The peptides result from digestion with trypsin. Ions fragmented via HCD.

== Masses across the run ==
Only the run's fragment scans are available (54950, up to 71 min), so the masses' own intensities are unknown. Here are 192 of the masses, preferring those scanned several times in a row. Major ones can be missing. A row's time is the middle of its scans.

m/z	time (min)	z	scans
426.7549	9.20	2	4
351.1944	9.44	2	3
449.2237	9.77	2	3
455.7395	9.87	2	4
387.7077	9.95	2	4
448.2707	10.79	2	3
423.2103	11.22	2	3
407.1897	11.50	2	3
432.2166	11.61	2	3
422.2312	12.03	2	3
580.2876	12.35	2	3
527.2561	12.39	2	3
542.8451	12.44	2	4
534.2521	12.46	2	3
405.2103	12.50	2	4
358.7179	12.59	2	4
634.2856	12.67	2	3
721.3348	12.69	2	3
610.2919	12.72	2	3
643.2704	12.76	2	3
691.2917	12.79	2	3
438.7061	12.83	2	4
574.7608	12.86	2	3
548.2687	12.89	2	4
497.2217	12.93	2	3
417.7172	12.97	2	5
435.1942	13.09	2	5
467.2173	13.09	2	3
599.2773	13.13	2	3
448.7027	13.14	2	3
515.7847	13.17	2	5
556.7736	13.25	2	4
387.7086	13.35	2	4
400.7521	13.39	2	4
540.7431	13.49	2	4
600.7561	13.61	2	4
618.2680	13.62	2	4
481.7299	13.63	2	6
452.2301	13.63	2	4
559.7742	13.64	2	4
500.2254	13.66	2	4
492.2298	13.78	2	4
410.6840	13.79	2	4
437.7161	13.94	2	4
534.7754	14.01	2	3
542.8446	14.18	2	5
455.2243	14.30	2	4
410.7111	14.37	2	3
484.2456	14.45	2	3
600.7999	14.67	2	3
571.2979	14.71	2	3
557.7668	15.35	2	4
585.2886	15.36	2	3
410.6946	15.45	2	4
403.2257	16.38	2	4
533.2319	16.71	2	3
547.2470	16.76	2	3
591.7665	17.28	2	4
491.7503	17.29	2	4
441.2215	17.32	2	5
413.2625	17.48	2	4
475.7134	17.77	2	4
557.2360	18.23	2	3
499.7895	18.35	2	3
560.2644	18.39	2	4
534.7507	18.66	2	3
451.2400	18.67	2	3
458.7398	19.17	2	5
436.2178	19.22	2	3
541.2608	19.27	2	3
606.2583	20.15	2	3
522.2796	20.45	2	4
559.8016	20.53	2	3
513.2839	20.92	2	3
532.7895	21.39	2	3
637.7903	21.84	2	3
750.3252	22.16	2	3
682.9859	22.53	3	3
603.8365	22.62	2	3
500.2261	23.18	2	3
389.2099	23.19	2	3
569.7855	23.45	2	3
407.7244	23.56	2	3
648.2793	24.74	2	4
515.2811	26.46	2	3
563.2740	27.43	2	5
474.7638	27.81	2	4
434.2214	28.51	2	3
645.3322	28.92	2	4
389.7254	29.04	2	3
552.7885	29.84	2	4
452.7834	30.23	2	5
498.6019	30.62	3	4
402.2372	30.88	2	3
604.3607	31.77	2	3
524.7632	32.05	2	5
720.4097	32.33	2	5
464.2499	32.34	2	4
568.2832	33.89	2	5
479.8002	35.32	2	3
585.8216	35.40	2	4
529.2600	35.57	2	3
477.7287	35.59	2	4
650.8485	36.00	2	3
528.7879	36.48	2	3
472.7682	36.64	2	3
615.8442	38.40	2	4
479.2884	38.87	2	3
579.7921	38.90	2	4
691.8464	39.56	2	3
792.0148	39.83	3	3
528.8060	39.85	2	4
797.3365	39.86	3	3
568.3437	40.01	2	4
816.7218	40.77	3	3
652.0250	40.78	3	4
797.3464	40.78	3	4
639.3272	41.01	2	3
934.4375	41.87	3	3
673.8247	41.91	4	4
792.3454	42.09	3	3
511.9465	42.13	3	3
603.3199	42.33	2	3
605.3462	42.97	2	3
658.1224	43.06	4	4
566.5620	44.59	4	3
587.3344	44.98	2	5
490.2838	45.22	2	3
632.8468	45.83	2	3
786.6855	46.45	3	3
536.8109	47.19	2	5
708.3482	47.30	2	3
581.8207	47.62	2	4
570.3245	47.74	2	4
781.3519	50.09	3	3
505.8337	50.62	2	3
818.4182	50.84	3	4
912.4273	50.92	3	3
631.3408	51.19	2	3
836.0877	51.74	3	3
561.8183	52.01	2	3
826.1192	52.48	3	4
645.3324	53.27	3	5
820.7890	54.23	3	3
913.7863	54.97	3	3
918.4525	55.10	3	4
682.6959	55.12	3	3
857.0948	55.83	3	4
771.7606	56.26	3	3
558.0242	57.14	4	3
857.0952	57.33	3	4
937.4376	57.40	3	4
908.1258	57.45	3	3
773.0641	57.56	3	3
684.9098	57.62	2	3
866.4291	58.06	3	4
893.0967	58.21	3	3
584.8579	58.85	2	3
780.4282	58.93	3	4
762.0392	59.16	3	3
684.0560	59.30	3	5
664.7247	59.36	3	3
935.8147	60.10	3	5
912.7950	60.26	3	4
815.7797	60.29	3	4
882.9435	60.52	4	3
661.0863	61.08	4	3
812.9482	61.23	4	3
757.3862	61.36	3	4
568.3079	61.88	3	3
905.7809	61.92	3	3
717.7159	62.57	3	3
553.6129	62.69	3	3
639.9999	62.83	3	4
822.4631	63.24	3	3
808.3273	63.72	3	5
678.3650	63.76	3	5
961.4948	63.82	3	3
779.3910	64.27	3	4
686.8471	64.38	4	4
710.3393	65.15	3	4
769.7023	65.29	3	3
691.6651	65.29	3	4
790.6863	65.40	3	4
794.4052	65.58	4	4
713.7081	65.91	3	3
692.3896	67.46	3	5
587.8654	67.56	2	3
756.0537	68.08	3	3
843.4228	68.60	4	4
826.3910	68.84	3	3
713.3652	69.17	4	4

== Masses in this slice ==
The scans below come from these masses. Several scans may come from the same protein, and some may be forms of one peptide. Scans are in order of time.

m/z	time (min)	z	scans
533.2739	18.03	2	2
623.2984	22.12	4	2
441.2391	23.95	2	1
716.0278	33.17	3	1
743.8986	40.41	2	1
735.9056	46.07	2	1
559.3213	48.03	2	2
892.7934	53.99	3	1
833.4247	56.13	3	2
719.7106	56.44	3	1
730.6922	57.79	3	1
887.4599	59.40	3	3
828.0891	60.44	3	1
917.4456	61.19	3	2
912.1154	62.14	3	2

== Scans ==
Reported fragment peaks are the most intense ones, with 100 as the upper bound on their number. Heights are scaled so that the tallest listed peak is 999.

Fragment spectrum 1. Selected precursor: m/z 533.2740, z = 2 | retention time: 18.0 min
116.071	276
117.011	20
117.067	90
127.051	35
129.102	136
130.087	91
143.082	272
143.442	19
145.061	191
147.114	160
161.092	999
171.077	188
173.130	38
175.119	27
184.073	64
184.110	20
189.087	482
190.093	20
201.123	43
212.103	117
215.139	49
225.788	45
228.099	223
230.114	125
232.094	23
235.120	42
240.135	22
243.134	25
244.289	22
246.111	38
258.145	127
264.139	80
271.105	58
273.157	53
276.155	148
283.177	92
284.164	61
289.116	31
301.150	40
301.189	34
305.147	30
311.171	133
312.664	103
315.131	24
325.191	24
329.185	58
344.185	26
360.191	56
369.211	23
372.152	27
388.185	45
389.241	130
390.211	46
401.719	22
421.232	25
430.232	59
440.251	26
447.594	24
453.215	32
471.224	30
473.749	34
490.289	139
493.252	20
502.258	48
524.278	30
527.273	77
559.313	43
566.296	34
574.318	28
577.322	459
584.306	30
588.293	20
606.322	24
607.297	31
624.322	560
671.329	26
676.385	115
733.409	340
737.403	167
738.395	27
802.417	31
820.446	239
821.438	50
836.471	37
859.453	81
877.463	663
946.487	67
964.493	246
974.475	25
Fragment ions:
mz,ion
147.114,y(1) +K
276.155,y(2) +E
389.241,y(3) +L
490.289,y(4) +T
577.322,y(5) +S
676.385,y(6) +V
733.409,y(7) +G
820.446,y(8) +S
877.463,y(9) +G
964.493,y(10) +S
189.087,b(2) +TS
246.111,b(3) +G
129.102,y(1)-H2O
130.087,y(1)-NH3
258.145,y(2)-H2O
559.313,y(5)-H2O
401.719,y(8)-H2O^2+
859.453,y(9)-H2O
430.232,y(9)-H2O^2+
946.487,y(10)-H2O
473.749,y(10)-H2O^2+
171.077,b(2)-H2O
228.099,b(3)-H2O
315.131,b(4)-H2O
372.152,b(5)-H2O
471.224,b(6)-H2O
161.092,a(2)
524.278,p-H2O^2+
117.067,int(SG-CO)
127.051,int(SG-H2O)
145.061,int(SG)
215.139,int(TL)
232.094,int(SGS)
243.134,int(LE)
289.116,int(SGSG)
301.150,int(GSGV)
344.185,int(TLE)
Best hit: TSGSGVSTLEK
Match probability: 99%
Close rivals: none

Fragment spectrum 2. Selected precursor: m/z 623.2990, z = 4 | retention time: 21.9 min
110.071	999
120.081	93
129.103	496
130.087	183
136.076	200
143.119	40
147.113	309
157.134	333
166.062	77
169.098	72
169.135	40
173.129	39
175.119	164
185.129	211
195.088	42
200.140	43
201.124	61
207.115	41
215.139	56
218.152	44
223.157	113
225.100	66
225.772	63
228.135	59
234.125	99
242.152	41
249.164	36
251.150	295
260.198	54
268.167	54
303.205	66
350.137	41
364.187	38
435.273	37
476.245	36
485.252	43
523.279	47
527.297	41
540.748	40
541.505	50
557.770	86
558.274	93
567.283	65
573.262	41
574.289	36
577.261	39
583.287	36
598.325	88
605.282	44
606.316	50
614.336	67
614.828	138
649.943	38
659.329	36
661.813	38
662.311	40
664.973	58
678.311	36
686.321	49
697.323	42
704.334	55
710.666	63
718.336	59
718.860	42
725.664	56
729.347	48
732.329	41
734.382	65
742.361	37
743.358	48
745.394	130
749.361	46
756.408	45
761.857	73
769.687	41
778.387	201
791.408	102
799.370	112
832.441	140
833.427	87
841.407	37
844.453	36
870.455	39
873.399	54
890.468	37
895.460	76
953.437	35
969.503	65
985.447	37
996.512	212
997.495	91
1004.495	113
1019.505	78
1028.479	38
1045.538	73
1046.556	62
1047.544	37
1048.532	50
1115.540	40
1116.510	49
Fragment ions:
mz,ion
147.113,y(1) +K
303.205,y(3) +GV
527.297,y(5) +SH
745.394,y(7) +FA
832.441,y(8) +S
969.503,y(9) +H
485.252,y(9)^2+
1028.479,y(18)^2+
185.129,b(2) +AL
435.273,b(4) +LH
661.813,b(11)^2+
697.323,b(12)^2+ +A
873.399,b(15)^2+ +QHS
129.103,y(1)-H2O
130.087,y(1)-NH3
476.245,y(9)-H2O^2+
157.134,a(2)
110.071,Imm-H
120.081,Imm-F
136.076,Imm-Y
662.311,b(11)^2+ isotope
Best hit: ALLHSSHM(ox)YHEAQHSFASHGVK
Match probability: 99%
Close rivals: none

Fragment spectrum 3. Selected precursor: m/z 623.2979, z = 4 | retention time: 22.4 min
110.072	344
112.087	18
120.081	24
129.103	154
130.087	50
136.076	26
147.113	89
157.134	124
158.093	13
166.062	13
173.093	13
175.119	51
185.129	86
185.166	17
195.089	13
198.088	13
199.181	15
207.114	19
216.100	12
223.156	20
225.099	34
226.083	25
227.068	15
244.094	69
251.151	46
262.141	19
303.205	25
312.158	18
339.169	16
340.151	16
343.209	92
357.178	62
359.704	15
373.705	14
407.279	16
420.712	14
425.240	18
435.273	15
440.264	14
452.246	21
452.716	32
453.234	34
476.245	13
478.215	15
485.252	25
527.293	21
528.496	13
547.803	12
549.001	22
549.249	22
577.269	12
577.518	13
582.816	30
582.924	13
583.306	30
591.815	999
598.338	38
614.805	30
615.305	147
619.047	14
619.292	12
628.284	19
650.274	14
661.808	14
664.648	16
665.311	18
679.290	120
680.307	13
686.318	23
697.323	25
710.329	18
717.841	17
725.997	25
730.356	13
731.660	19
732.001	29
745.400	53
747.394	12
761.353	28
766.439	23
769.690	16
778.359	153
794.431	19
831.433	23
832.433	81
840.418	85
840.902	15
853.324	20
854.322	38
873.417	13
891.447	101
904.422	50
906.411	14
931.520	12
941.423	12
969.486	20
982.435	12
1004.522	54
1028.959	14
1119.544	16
The same precursor as scan 2. Recurring here: scan 2's b(12)^2+, y(1), y(3), y(5), y(7), y(8), y(9) and y(9)^2+.
Fragment ions:
mz,ion
147.113,y(1) +K
303.205,y(3) +GV
440.264,y(4) +H
527.293,y(5) +S
598.338,y(6) +A
745.400,y(7) +F
832.433,y(8) +S
969.486,y(9) +H
485.252,y(9)^2+
717.841,y(13)^2+
941.423,y(16)^2+ +HM(ox)Y
731.660,y(19)^3+ +HSS
549.001,y(19)^4+
577.269,y(20)^4+ +L
185.129,b(2) +AL
435.273,b(4) +LH
373.705,b(7)^2+ +SSH
661.808,b(11)^2+
697.323,b(12)^2+ +A
761.353,b(13)^2+ +Q
982.435,b(17)^2+
129.103,y(1)-H2O
130.087,y(1)-NH3
476.245,y(9)-H2O^2+
157.134,a(2)
407.279,a(4)
619.047,p-NH3^4+
110.072,Imm-H
120.081,Imm-F
136.076,Imm-Y
549.249,y(19)^4+ isotope
577.518,y(20)^4+ isotope
619.292,p-NH3^4+ isotope
732.001,y(19)^3+ isotope
Best hit: ALLHSSHM(ox)YHEAQHSFASHGVK
Match probability: 99%
Close rivals: none

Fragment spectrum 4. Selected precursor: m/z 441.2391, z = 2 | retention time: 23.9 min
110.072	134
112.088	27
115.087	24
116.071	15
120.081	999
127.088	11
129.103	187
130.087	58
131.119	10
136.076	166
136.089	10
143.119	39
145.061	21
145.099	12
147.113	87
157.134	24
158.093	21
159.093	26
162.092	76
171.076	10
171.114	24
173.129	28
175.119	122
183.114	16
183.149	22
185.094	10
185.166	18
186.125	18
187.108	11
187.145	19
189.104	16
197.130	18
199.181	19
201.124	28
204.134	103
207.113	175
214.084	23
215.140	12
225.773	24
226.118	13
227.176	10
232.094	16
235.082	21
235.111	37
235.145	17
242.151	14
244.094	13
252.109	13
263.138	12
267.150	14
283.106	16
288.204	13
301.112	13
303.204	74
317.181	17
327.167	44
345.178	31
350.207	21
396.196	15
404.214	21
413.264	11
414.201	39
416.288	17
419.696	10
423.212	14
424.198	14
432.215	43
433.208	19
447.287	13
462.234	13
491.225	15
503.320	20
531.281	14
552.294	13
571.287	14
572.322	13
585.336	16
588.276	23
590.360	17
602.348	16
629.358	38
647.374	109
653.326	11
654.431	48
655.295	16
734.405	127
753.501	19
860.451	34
Fragment ions:
mz,ion
147.113,y(1) +K
204.134,y(2) +G
303.204,y(3) +V
416.288,y(4) +L
503.320,y(5) +S
590.360,y(6) +S
647.374,y(7) +G
734.405,y(8) +S
235.111,b(2) +FS
129.103,y(1)-H2O
130.087,y(1)-NH3
186.125,y(2)-H2O
187.108,y(2)-NH3
629.358,y(7)-H2O
207.113,a(2)
145.061,int(SG)
173.129,int(SL-CO)
183.114,int(SL-H2O)
201.124,int(SL)
214.084,int(SGS-H2O)
232.094,int(SGS)
345.178,int(GSSL)
120.081,Imm-F
Best hit: FSGSSLVGK
Match probability: 99%
Close rivals: none

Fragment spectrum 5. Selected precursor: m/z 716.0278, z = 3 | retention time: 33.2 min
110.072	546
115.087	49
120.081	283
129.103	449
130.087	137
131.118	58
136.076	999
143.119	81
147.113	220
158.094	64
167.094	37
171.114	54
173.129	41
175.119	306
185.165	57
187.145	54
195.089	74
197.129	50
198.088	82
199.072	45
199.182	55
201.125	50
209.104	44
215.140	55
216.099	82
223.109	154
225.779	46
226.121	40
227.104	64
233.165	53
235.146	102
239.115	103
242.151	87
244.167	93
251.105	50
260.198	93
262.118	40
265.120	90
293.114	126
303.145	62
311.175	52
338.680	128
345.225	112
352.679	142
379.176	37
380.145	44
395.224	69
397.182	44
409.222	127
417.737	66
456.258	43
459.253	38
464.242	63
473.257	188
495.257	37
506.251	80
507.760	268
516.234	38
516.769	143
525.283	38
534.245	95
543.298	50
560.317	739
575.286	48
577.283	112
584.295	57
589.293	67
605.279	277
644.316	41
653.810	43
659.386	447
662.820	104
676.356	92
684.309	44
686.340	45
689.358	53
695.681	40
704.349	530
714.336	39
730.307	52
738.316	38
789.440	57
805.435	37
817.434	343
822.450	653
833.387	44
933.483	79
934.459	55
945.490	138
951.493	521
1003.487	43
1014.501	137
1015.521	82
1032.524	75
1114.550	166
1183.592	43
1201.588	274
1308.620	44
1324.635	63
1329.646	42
Fragment ions:
mz,ion
175.119,y(1) +R
345.225,y(3) +GL
560.317,y(5) +SQ
659.386,y(6) +V
822.450,y(7) +Y
951.493,y(8) +E
1114.550,y(9) +Y
1201.588,y(10) +S
1329.646,y(11) +Q
397.182,b(4)
534.245,b(5) +H
605.279,b(6) +A
303.145,b(6)^2+
704.349,b(7) +V
352.679,b(7)^2+
817.434,b(8) +L
409.222,b(8)^2+
945.490,b(9) +Q
473.257,b(9)^2+
1032.524,b(10) +S
516.769,b(10)^2+
1324.635,b(12) +YE
662.820,b(12)^2+
158.094,y(1)-NH3
456.258,y(4)-NH3
933.483,y(8)-H2O
934.459,y(8)-NH3
1183.592,y(10)-H2O
379.176,b(4)-H2O
516.234,b(5)-H2O
686.340,b(7)-H2O
464.242,b(9)-H2O^2+
507.760,b(10)-H2O^2+
589.293,b(11)-H2O^2+
653.810,b(12)-H2O^2+
506.251,a(5)
577.283,a(6)
676.356,a(7)
789.440,a(8)
143.119,int(AV-CO)
171.114,int(AV)
198.088,int(QS-H2O)
209.104,int(HA)
216.099,int(QS)
223.109,int(SY-CO)
239.115,int(TH)
242.151,int(LQ)
251.105,int(SY)
265.120,int(YE-CO)
293.114,int(YE)
380.145,int(SYE)
110.072,Imm-H
136.076,Imm-Y
Best hit: TGTHHAVLQSYEYVSQGLR
Match probability: 99%
Close rivals: none

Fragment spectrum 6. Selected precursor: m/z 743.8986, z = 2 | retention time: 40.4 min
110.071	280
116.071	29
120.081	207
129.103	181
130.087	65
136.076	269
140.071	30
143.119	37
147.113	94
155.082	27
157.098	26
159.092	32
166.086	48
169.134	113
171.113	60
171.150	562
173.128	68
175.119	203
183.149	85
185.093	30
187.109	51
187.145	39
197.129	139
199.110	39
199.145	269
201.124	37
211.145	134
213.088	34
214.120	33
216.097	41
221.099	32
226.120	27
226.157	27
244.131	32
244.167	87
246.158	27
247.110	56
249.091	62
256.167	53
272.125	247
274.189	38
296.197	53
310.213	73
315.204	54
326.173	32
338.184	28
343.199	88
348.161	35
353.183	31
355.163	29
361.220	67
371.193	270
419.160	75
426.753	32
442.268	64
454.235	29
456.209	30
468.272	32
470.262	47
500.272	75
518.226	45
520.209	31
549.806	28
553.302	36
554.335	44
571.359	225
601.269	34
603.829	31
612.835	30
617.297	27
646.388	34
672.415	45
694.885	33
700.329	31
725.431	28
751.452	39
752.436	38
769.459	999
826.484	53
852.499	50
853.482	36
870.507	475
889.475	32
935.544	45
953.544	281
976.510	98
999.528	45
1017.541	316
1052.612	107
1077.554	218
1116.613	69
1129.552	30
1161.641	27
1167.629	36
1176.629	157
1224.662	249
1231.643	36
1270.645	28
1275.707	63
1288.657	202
Fragment ions:
mz,ion
175.119,y(1) +R
274.189,y(2) +V
361.220,y(3) +S
571.359,y(5) +PL
769.459,y(7) +PT
870.507,y(8) +T
1017.541,y(9) +M(ox)
1116.613,y(10) +V
1231.643,y(11) +D
1288.657,y(12) +G
199.145,b(2) +VV
256.167,b(3) +G
371.193,b(4) +D
470.262,b(5) +V
617.297,b(6) +M(ox)
554.335,y(5)-NH3
751.452,y(7)-H2O
752.436,y(7)-NH3
852.499,y(8)-H2O
853.482,y(8)-NH3
426.753,y(8)-H2O^2+
953.544,y(9)-CH4SO
999.528,y(9)-H2O
500.272,y(9)-H2O^2+
1052.612,y(10)-CH4SO
549.806,y(10)-H2O^2+
1224.662,y(12)-CH4SO
1270.645,y(12)-H2O
353.183,b(4)-H2O
553.302,b(6)-CH4SO
700.329,b(7)-H2O
171.150,a(2)
343.199,a(4)
442.268,a(5)
129.103,int(VG-CO)
157.098,int(VG)
171.113,int(TP-CO)
173.128,int(LS-CO)
183.149,int(PL-CO)
187.109,int(SV)
199.110,int(TP)
201.124,int(LS)
211.145,int(PL)
247.110,int(VM(ox))
249.091,int(M(ox)T)
272.125,int(VGD)
348.161,int(VM(ox)T)
419.160,int(GDVM(ox))
Best hit: VVGDVM(ox)TPTPLSVR
Match probability: 99%
Close rivals: none

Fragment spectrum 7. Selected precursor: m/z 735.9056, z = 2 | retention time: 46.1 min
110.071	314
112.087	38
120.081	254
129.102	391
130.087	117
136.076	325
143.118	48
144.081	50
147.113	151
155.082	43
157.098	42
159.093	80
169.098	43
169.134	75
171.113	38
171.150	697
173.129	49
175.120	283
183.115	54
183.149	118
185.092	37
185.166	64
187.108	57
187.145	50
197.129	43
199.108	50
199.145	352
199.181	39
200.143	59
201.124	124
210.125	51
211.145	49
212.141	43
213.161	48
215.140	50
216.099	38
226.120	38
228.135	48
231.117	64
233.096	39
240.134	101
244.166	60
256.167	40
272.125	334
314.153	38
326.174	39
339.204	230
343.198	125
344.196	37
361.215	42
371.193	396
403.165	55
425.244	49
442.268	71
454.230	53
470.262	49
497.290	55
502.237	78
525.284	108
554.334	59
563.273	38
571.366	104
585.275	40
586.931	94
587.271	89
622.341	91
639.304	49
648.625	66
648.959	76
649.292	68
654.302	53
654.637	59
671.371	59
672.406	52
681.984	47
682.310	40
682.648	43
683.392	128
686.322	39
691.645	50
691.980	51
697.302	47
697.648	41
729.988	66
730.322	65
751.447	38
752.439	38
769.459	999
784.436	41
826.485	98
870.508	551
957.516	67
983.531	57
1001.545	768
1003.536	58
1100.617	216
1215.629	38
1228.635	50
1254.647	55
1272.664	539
Relative to scan 6, this peptide measures about 15.99 Da lighter. Recurring here: scan 6's b(2), b(3), b(4), b(5), y(1), y(7) and y(8). Shifted by that mass: scan 6's y(9) to 1001.545, y(10) to 1100.617, y(12) to 1272.664.
Fragment ions:
mz,ion
175.120,y(1) +R
672.406,y(6)
769.459,y(7) +P
870.508,y(8) +T
1001.545,y(9) +M
1100.617,y(10) +V
1272.664,y(12) +GD
199.145,b(2) +VV
256.167,b(3) +G
371.193,b(4) +D
470.262,b(5) +V
344.196,y(3)-NH3
554.334,y(5)-NH3
751.447,y(7)-H2O
752.439,y(7)-NH3
983.531,y(9)-H2O
1254.647,y(12)-H2O
171.150,a(2)
343.198,a(4)
442.268,a(5)
129.102,int(VG-CO)
157.098,int(VG)
169.098,int(SV-H2O)
171.113,int(TP-CO)
173.129,int(LS-CO)
183.115,int(LS-H2O)
183.149,int(PL-CO)
187.108,int(SV)
199.108,int(TP)
201.124,int(LS)
211.145,int(PL)
231.117,int(VM)
233.096,int(MT)
272.125,int(VGD)
403.165,int(GDVM)
112.087,Imm-R-NH3
Best hit: VVGDVMTPTPLSVR
Match probability: 99%
Close rivals: none

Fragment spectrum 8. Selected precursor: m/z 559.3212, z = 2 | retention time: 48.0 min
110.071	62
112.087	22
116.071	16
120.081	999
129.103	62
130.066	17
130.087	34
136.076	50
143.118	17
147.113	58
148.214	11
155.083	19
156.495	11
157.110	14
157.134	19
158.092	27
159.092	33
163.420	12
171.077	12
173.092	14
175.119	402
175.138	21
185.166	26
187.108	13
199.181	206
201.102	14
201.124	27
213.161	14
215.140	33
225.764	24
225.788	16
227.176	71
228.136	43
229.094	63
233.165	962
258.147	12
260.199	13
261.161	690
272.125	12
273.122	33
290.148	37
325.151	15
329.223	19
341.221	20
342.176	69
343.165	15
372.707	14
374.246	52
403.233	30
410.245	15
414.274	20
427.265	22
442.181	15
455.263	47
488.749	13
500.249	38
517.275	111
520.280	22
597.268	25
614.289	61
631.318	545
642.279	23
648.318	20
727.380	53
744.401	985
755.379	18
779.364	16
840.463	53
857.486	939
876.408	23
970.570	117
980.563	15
Fragment ions:
mz,ion
175.119,y(1) +R
290.148,y(2) +D
403.233,y(3) +I
517.275,y(4) +N
631.318,y(5) +N
744.401,y(6) +L
372.707,y(6)^2+
857.486,y(7) +I
970.570,y(8) +L
261.161,b(2) +FL
374.246,b(3) +I
157.110,y(1)-H2O
158.092,y(1)-NH3
273.122,y(2)-NH3
500.249,y(4)-NH3
614.289,y(5)-NH3
727.380,y(6)-NH3
840.463,y(7)-NH3
233.165,a(2)
199.181,int(LI-CO)
227.176,int(LI)
228.136,int(LN)
229.094,int(NN)
341.221,int(ILN)
342.176,int(LNN)
343.165,int(NID)
455.263,int(ILNN)
112.087,Imm-R-NH3
120.081,Imm-F
Best hit: FLILNNIDR
Match probability: 99%
Close rivals: none

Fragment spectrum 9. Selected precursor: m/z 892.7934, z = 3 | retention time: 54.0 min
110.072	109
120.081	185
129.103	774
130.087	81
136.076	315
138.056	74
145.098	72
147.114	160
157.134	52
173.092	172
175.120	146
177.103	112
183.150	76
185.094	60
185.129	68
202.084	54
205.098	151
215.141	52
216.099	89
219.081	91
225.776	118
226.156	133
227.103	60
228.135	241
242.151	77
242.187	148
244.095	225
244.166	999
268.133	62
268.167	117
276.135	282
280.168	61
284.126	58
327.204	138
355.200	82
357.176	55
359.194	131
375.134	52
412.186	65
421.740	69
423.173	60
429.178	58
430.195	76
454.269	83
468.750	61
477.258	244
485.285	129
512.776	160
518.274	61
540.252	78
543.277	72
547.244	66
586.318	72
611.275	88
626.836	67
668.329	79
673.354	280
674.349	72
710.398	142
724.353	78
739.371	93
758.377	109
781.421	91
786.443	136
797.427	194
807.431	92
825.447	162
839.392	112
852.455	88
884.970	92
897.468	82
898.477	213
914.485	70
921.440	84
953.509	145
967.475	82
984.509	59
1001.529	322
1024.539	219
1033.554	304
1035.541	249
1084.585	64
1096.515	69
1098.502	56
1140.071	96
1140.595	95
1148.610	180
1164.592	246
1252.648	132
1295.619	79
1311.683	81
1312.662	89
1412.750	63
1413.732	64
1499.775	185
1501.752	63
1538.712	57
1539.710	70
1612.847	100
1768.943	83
Fragment ions:
mz,ion
175.120,y(1) +R
485.285,y(5)
710.398,y(7) +PQ
797.427,y(8) +S
898.477,y(9) +T
1035.541,y(10) +H
518.274,y(10)^2+
1148.610,y(11) +L
1311.683,y(12) +Y
1412.750,y(13) +T
1499.775,y(14) +S
1612.847,y(15) +I
1768.943,y(17) +GV
884.970,y(17)^2+
1033.554,y(20)^2+ +PSI
205.098,b(2) +GF
276.135,b(3) +A
423.173,b(4) +M(ox)
1024.539,y(20)-H2O^2+
1164.592,b(23)-H2O^2+
177.103,a(2)
355.200,int(PSIG)
454.269,int(PSIGV)
110.072,Imm-H
120.081,Imm-F
136.076,Imm-Y
Best hit: GFAM(ox)STPSIGVISTYLHTSPQPGVGR
Match probability: 90%
Close rivals: none

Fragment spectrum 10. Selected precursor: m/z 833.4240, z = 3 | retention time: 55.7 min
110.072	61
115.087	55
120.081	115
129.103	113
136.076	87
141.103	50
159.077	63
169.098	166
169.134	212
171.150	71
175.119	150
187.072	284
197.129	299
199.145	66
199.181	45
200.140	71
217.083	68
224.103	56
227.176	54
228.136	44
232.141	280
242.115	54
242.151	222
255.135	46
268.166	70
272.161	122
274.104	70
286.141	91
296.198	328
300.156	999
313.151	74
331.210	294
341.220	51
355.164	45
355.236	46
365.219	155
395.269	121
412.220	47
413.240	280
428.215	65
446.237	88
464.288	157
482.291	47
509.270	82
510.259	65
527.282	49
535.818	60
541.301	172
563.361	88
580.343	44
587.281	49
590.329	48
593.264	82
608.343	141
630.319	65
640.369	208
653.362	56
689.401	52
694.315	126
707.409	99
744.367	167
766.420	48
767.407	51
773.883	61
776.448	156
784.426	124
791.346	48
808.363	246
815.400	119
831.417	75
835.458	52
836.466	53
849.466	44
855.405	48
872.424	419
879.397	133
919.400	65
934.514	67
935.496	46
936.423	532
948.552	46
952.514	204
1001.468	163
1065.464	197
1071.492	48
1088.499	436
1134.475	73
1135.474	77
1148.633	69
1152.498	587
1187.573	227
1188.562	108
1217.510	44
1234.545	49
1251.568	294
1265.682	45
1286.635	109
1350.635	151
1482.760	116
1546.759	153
Fragment ions:
mz,ion
175.119,y(1) +R
232.141,y(2) +G
331.210,y(3) +V
446.237,y(4) +D
694.315,y(6) +TM(ox)
808.363,y(7) +N
879.397,y(8) +A
936.423,y(9) +G
1065.464,y(10) +E
1152.498,y(11) +S
1251.568,y(12) +V
1350.635,y(13) +V
1546.759,y(15) +PV
773.883,y(15)^2+
187.072,b(2) +DA
300.156,b(3) +I
413.240,b(4) +L
541.301,b(5) +Q
640.369,b(6) +V
784.426,b(8) +GS
952.514,b(10) +PA
1148.633,b(12) +PV
630.319,y(6)-CH4SO
744.367,y(7)-CH4SO
815.400,y(8)-CH4SO
872.424,y(9)-CH4SO
919.400,y(9)-NH3
1001.468,y(10)-CH4SO
1088.499,y(11)-CH4SO
1135.474,y(11)-NH3
1187.573,y(12)-CH4SO
1234.545,y(12)-NH3
1286.635,y(13)-CH4SO
1482.760,y(15)-CH4SO
159.077,a(2)
272.161,a(3)
141.103,int(PA-CO)
169.098,int(PA)
169.134,int(PV-CO)
171.150,int(VV-CO)
197.129,int(PV)
199.145,int(VV)
199.181,int(IL-CO)
200.140,int(QV-CO)
217.083,int(SE)
224.103,int(GSP-H2O)
227.176,int(IL)
228.136,int(QV)
242.115,int(GSP)
242.151,int(LQ)
268.166,int(APV)
274.104,int(SEG)
296.198,int(PVV)
313.151,int(GSPA)
341.220,int(LQV)
355.236,int(ILQ)
365.219,int(PAPV)
395.269,int(PVVV)
464.288,int(PAPVV)
563.361,int(PAPVVV)
Best hit: DAILQVGSPAPVVVSEGANTM(ox)DVGR
Match probability: 99%
Close rivals: none

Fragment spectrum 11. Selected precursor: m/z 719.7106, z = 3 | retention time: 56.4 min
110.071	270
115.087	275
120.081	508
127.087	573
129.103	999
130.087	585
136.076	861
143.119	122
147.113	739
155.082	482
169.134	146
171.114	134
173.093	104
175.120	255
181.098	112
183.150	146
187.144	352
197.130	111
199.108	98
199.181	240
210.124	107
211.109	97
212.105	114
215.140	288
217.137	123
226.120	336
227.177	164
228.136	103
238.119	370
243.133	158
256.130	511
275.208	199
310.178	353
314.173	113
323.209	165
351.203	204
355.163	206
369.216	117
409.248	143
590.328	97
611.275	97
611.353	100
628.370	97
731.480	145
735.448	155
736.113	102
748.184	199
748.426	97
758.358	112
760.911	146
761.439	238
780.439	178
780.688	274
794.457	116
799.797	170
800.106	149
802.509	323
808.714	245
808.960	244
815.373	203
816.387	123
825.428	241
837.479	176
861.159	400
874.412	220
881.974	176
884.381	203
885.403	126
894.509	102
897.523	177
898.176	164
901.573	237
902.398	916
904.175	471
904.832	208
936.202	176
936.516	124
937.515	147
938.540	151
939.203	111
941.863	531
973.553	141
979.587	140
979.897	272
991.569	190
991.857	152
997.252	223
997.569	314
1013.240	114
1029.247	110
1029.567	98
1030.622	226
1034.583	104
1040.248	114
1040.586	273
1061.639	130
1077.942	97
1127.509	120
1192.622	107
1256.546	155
Fragment ions:
mz,ion
147.113,y(1) +K
275.208,y(2) +K
731.480,y(6)
802.509,y(7) +A
901.573,y(8) +V
1030.622,y(9) +E
628.370,y(11)^2+ +PQ
611.275,b(5)
758.358,b(6) +F
815.373,b(7) +G
902.398,b(8) +S
1127.509,b(10) +PQ
1256.546,b(11) +E
885.403,b(16)^2+
129.103,y(1)-H2O
130.087,y(1)-NH3
884.381,b(8)-H2O
874.412,a(8)
355.163,int(PQE)
120.081,Imm-F
Best hit: (pyro)-QDIRDFGSPQEVAETLIKK
Match probability: 99%
Close rivals: none

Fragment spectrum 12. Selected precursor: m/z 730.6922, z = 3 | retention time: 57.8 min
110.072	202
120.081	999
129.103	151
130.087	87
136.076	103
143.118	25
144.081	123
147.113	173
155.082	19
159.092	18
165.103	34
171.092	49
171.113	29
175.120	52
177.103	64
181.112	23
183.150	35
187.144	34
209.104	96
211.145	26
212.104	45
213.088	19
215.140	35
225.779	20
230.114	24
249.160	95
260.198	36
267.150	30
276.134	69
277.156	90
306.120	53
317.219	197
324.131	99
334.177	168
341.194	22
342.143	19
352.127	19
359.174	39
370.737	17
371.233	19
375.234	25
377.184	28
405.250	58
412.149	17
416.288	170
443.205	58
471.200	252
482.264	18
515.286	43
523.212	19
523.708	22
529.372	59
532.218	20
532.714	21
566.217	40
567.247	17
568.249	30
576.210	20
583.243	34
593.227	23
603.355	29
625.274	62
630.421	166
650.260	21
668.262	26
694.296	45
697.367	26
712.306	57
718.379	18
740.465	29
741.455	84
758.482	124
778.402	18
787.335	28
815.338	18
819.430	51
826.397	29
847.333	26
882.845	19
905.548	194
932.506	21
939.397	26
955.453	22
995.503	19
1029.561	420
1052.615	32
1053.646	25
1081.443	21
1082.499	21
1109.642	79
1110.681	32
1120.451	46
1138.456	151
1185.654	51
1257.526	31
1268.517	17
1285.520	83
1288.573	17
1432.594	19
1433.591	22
Fragment ions:
mz,ion
147.113,y(1) +K
260.198,y(2) +L
317.219,y(3) +G
416.288,y(4) +V
529.372,y(5) +I
630.421,y(6) +T
758.482,y(7) +Q
905.548,y(8) +F
1052.615,y(9) +F
1109.642,y(10) +G
209.104,b(2) +HA
324.131,b(3) +D
471.200,b(4) +F
568.249,b(5) +P
625.274,b(6) +G
712.306,b(7) +S
1081.443,b(11)
1138.456,b(12) +G
1285.520,b(13) +F
1432.594,b(14) +F
129.103,y(1)-H2O
130.087,y(1)-NH3
740.465,y(7)-H2O
741.455,y(7)-NH3
370.737,y(7)-H2O^2+
371.233,y(7)-NH3^2+
306.120,b(3)-H2O
694.296,b(7)-H2O
532.218,b(11)-H2O^2+
532.714,b(11)-NH3^2+
1120.451,b(12)-H2O
181.112,a(2)
443.205,a(4)
1257.526,a(13)
143.118,int(GL-CO)
155.082,int(PG)
171.113,int(GL)
187.144,int(TI-CO)
212.104,int(QT-H2O)
215.140,int(TI)
230.114,int(QT)
276.134,int(FQ)
359.174,int(FQT-H2O)
377.184,int(FQT)
110.072,Imm-H
120.081,Imm-F
1433.591,b(14) isotope
Best hit: HADFPGSN(-nh3)NGTGFFQTIVGLK
Match probability: 40%
Close rivals: HADFPGSNN(-nh3)GTGFFQTIVGLK [35%]
Positional isomers that this scan does not fully resolve.

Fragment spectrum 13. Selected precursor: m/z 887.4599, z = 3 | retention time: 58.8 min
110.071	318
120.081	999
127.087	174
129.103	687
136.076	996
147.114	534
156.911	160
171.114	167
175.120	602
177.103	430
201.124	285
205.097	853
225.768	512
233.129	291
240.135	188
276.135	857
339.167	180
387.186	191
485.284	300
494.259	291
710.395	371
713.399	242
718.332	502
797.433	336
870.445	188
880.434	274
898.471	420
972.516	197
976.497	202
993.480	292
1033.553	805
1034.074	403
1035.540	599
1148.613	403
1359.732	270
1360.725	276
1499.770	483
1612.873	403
Against scan 9, this peptide measures about 16.00 Da lighter. Recurring here: that scan's y(7), y(8), y(9), y(10), y(11), y(14), y(15) and y(20)^2+.
Fragment ions:
mz,ion
175.120,y(1) +R
485.284,y(5)
710.395,y(7) +PQ
797.433,y(8) +S
898.471,y(9) +T
1035.540,y(10) +H
1148.613,y(11) +L
1499.770,y(14) +STY
1612.873,y(15) +I
1033.553,y(20)^2+
205.097,b(2) +GF
276.135,b(3) +A
976.497,y(19)-NH3^2+
177.103,a(2)
171.114,int(IG)
201.124,int(SI)
110.071,Imm-H
120.081,Imm-F
136.076,Imm-Y
Best hit: GFAMSTPSIGVISTYLHTSPQPGVGR
Match probability: 90%
Close rivals: none

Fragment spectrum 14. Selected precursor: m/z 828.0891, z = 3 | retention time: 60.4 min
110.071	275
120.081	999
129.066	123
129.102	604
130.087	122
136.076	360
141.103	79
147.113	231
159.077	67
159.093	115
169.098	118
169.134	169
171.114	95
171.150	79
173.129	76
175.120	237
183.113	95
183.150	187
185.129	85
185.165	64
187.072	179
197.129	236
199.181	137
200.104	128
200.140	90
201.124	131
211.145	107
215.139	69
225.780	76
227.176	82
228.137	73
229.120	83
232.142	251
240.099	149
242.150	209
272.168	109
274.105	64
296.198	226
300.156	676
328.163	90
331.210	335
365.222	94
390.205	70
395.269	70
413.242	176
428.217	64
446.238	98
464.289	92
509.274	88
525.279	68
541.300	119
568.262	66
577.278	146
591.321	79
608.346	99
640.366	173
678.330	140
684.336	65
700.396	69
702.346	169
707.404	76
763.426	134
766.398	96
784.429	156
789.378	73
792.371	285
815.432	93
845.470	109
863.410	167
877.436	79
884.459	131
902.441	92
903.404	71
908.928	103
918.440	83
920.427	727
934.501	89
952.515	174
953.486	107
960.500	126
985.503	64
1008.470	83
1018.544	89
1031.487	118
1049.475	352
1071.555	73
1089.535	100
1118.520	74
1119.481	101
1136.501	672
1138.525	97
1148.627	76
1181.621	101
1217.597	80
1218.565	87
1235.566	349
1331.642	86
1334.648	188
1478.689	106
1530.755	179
Against scan 10, this peptide measures about 16.00 Da lighter. Recurring here: scan 10's b(6), b(8), b(10), b(12), y(1), y(2), y(3) and y(4). Moved by the same mass: scan 10's y(7) to 792.371, y(8) to 863.410, y(9) to 920.427, y(10) to 1049.475, y(11) to 1136.501.
Fragment ions:
mz,ion
175.120,y(1) +R
232.142,y(2) +G
331.210,y(3) +V
446.238,y(4) +D
577.278,y(5) +M
678.330,y(6) +T
792.371,y(7) +N
863.410,y(8) +A
920.427,y(9) +G
1049.475,y(10) +E
1136.501,y(11) +S
1235.566,y(12) +V
1334.648,y(13) +V
1530.755,y(15) +PV
187.072,b(2) +DA
300.156,b(3) +I
413.242,b(4) +L
541.300,b(5) +Q
640.366,b(6) +V
784.429,b(8) +GS
952.515,b(10) +PA
1148.627,b(12) +PV
903.404,y(9)-NH3
1119.481,y(11)-NH3
934.501,b(10)-H2O
159.077,a(2)
129.066,int(GA)
141.103,int(PA-CO)
169.098,int(PA)
169.134,int(PV-CO)
185.129,int(AI)
197.129,int(PV)
200.140,int(QV-CO)
228.137,int(QV)
242.150,int(LQ)
274.105,int(SEG)
296.198,int(PVV)
365.222,int(PAPV)
395.269,int(PVVV)
464.289,int(PAPVV)
Best hit: DAILQVGSPAPVVVSEGANTMDVGR
Match probability: 99%
Close rivals: none
Another precursor seems to contribute: ILGM(ox)GDVLSFVEQAQQVM(ox)NQEDAEELQKK [z=4] - y(1) 147.113, b(2) 227.176, b(8) 815.432, y(8) 960.500, y(11) 1331.642, y(12) 1478.689

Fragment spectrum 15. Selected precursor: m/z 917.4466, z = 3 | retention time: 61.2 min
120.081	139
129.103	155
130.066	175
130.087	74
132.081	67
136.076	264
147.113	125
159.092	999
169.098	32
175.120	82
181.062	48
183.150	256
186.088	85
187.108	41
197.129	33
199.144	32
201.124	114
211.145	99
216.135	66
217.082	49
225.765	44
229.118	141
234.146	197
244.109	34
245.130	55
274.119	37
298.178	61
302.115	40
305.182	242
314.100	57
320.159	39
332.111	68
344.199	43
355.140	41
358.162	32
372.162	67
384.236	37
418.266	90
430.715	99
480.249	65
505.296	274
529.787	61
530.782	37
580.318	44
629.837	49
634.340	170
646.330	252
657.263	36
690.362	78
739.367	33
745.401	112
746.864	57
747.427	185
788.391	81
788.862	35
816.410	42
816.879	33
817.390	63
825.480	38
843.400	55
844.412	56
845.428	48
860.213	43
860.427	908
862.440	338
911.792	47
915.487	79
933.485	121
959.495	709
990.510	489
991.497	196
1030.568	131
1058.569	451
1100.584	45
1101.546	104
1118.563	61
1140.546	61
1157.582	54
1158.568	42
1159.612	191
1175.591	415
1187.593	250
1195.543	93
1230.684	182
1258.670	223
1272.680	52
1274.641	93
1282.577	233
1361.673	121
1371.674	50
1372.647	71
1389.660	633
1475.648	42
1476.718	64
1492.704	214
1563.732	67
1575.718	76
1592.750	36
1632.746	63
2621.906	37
Fragment ions: none
Best hit: unassigned

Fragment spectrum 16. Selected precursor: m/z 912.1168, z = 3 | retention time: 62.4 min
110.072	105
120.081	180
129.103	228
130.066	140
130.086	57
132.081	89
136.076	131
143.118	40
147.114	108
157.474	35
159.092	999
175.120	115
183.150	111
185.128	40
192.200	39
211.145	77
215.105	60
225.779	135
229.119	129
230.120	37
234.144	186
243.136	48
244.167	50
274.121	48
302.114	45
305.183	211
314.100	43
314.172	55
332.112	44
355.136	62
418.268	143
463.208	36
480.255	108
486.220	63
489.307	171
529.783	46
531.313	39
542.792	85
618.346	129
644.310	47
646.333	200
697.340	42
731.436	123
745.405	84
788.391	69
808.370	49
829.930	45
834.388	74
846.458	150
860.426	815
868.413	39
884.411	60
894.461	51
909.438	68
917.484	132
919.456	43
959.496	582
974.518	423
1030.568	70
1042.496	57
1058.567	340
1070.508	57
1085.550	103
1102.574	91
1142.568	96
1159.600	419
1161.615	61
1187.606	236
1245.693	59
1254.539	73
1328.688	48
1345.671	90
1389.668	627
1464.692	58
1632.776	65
Fragment ions:
mz,ion
147.114,y(1) +K
234.144,y(2) +S
305.183,y(3) +A
418.268,y(4) +L
489.307,y(5) +A
618.346,y(6) +E
731.436,y(7) +L
846.458,y(8) +D
917.484,y(9) +A
974.518,y(10) +G
1102.574,y(11) +Q
1159.600,y(12) +G
1345.671,y(13) +W
531.313,b(4)
646.333,b(5) +D
745.405,b(6) +V
860.426,b(7) +D
959.496,b(8) +V
480.255,b(8)^2+
1058.567,b(9) +V
529.783,b(9)^2+
1187.606,b(10) +E
1389.668,b(12) +SD
788.391,b(13)^2+ +W
1632.776,b(14) +G
909.438,b(16)^2+ +QG
129.103,y(1)-H2O
130.086,y(1)-NH3
1085.550,y(11)-NH3
542.792,y(11)-H2O^2+
1142.568,y(12)-NH3
808.370,b(14)-NH3^2+
1030.568,a(9)
185.128,int(AL)
215.105,int(DV)
229.119,int(VE)
243.136,int(LE)
274.121,int(DW-CO)
302.114,int(DW)
314.100,int(ESD-H2O)
314.172,int(VDV)
332.112,int(ESD)
120.081,Imm-F
159.092,Imm-W
Best hit: RLNFDVDVVESDWGQGADLEALASK
Match probability: 99%
Close rivals: none

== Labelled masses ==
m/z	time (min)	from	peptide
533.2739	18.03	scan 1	TSGSGVSTLEK
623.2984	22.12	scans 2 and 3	ALLHSSHM(ox)YHEAQHSFASHGVK
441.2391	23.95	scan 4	FSGSSLVGK
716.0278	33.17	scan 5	TGTHHAVLQSYEYVSQGLR
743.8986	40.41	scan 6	VVGDVM(ox)TPTPLSVR
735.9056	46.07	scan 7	VVGDVMTPTPLSVR
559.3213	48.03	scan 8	FLILNNIDR
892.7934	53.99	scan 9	GFAM(ox)STPSIGVISTYLHTSPQPGVGR
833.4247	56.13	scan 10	DAILQVGSPAPVVVSEGANTM(ox)DVGR
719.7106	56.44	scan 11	(pyro)-QDIRDFGSPQEVAETLIKK
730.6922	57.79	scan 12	HADFPGSN(-nh3)NGTGFFQTIVGLK (only a guess)
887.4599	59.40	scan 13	GFAMSTPSIGVISTYLHTSPQPGVGR
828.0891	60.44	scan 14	DAILQVGSPAPVVVSEGANTMDVGR
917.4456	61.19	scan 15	unlabelled
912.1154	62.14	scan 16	RLNFDVDVVESDWGQGADLEALASK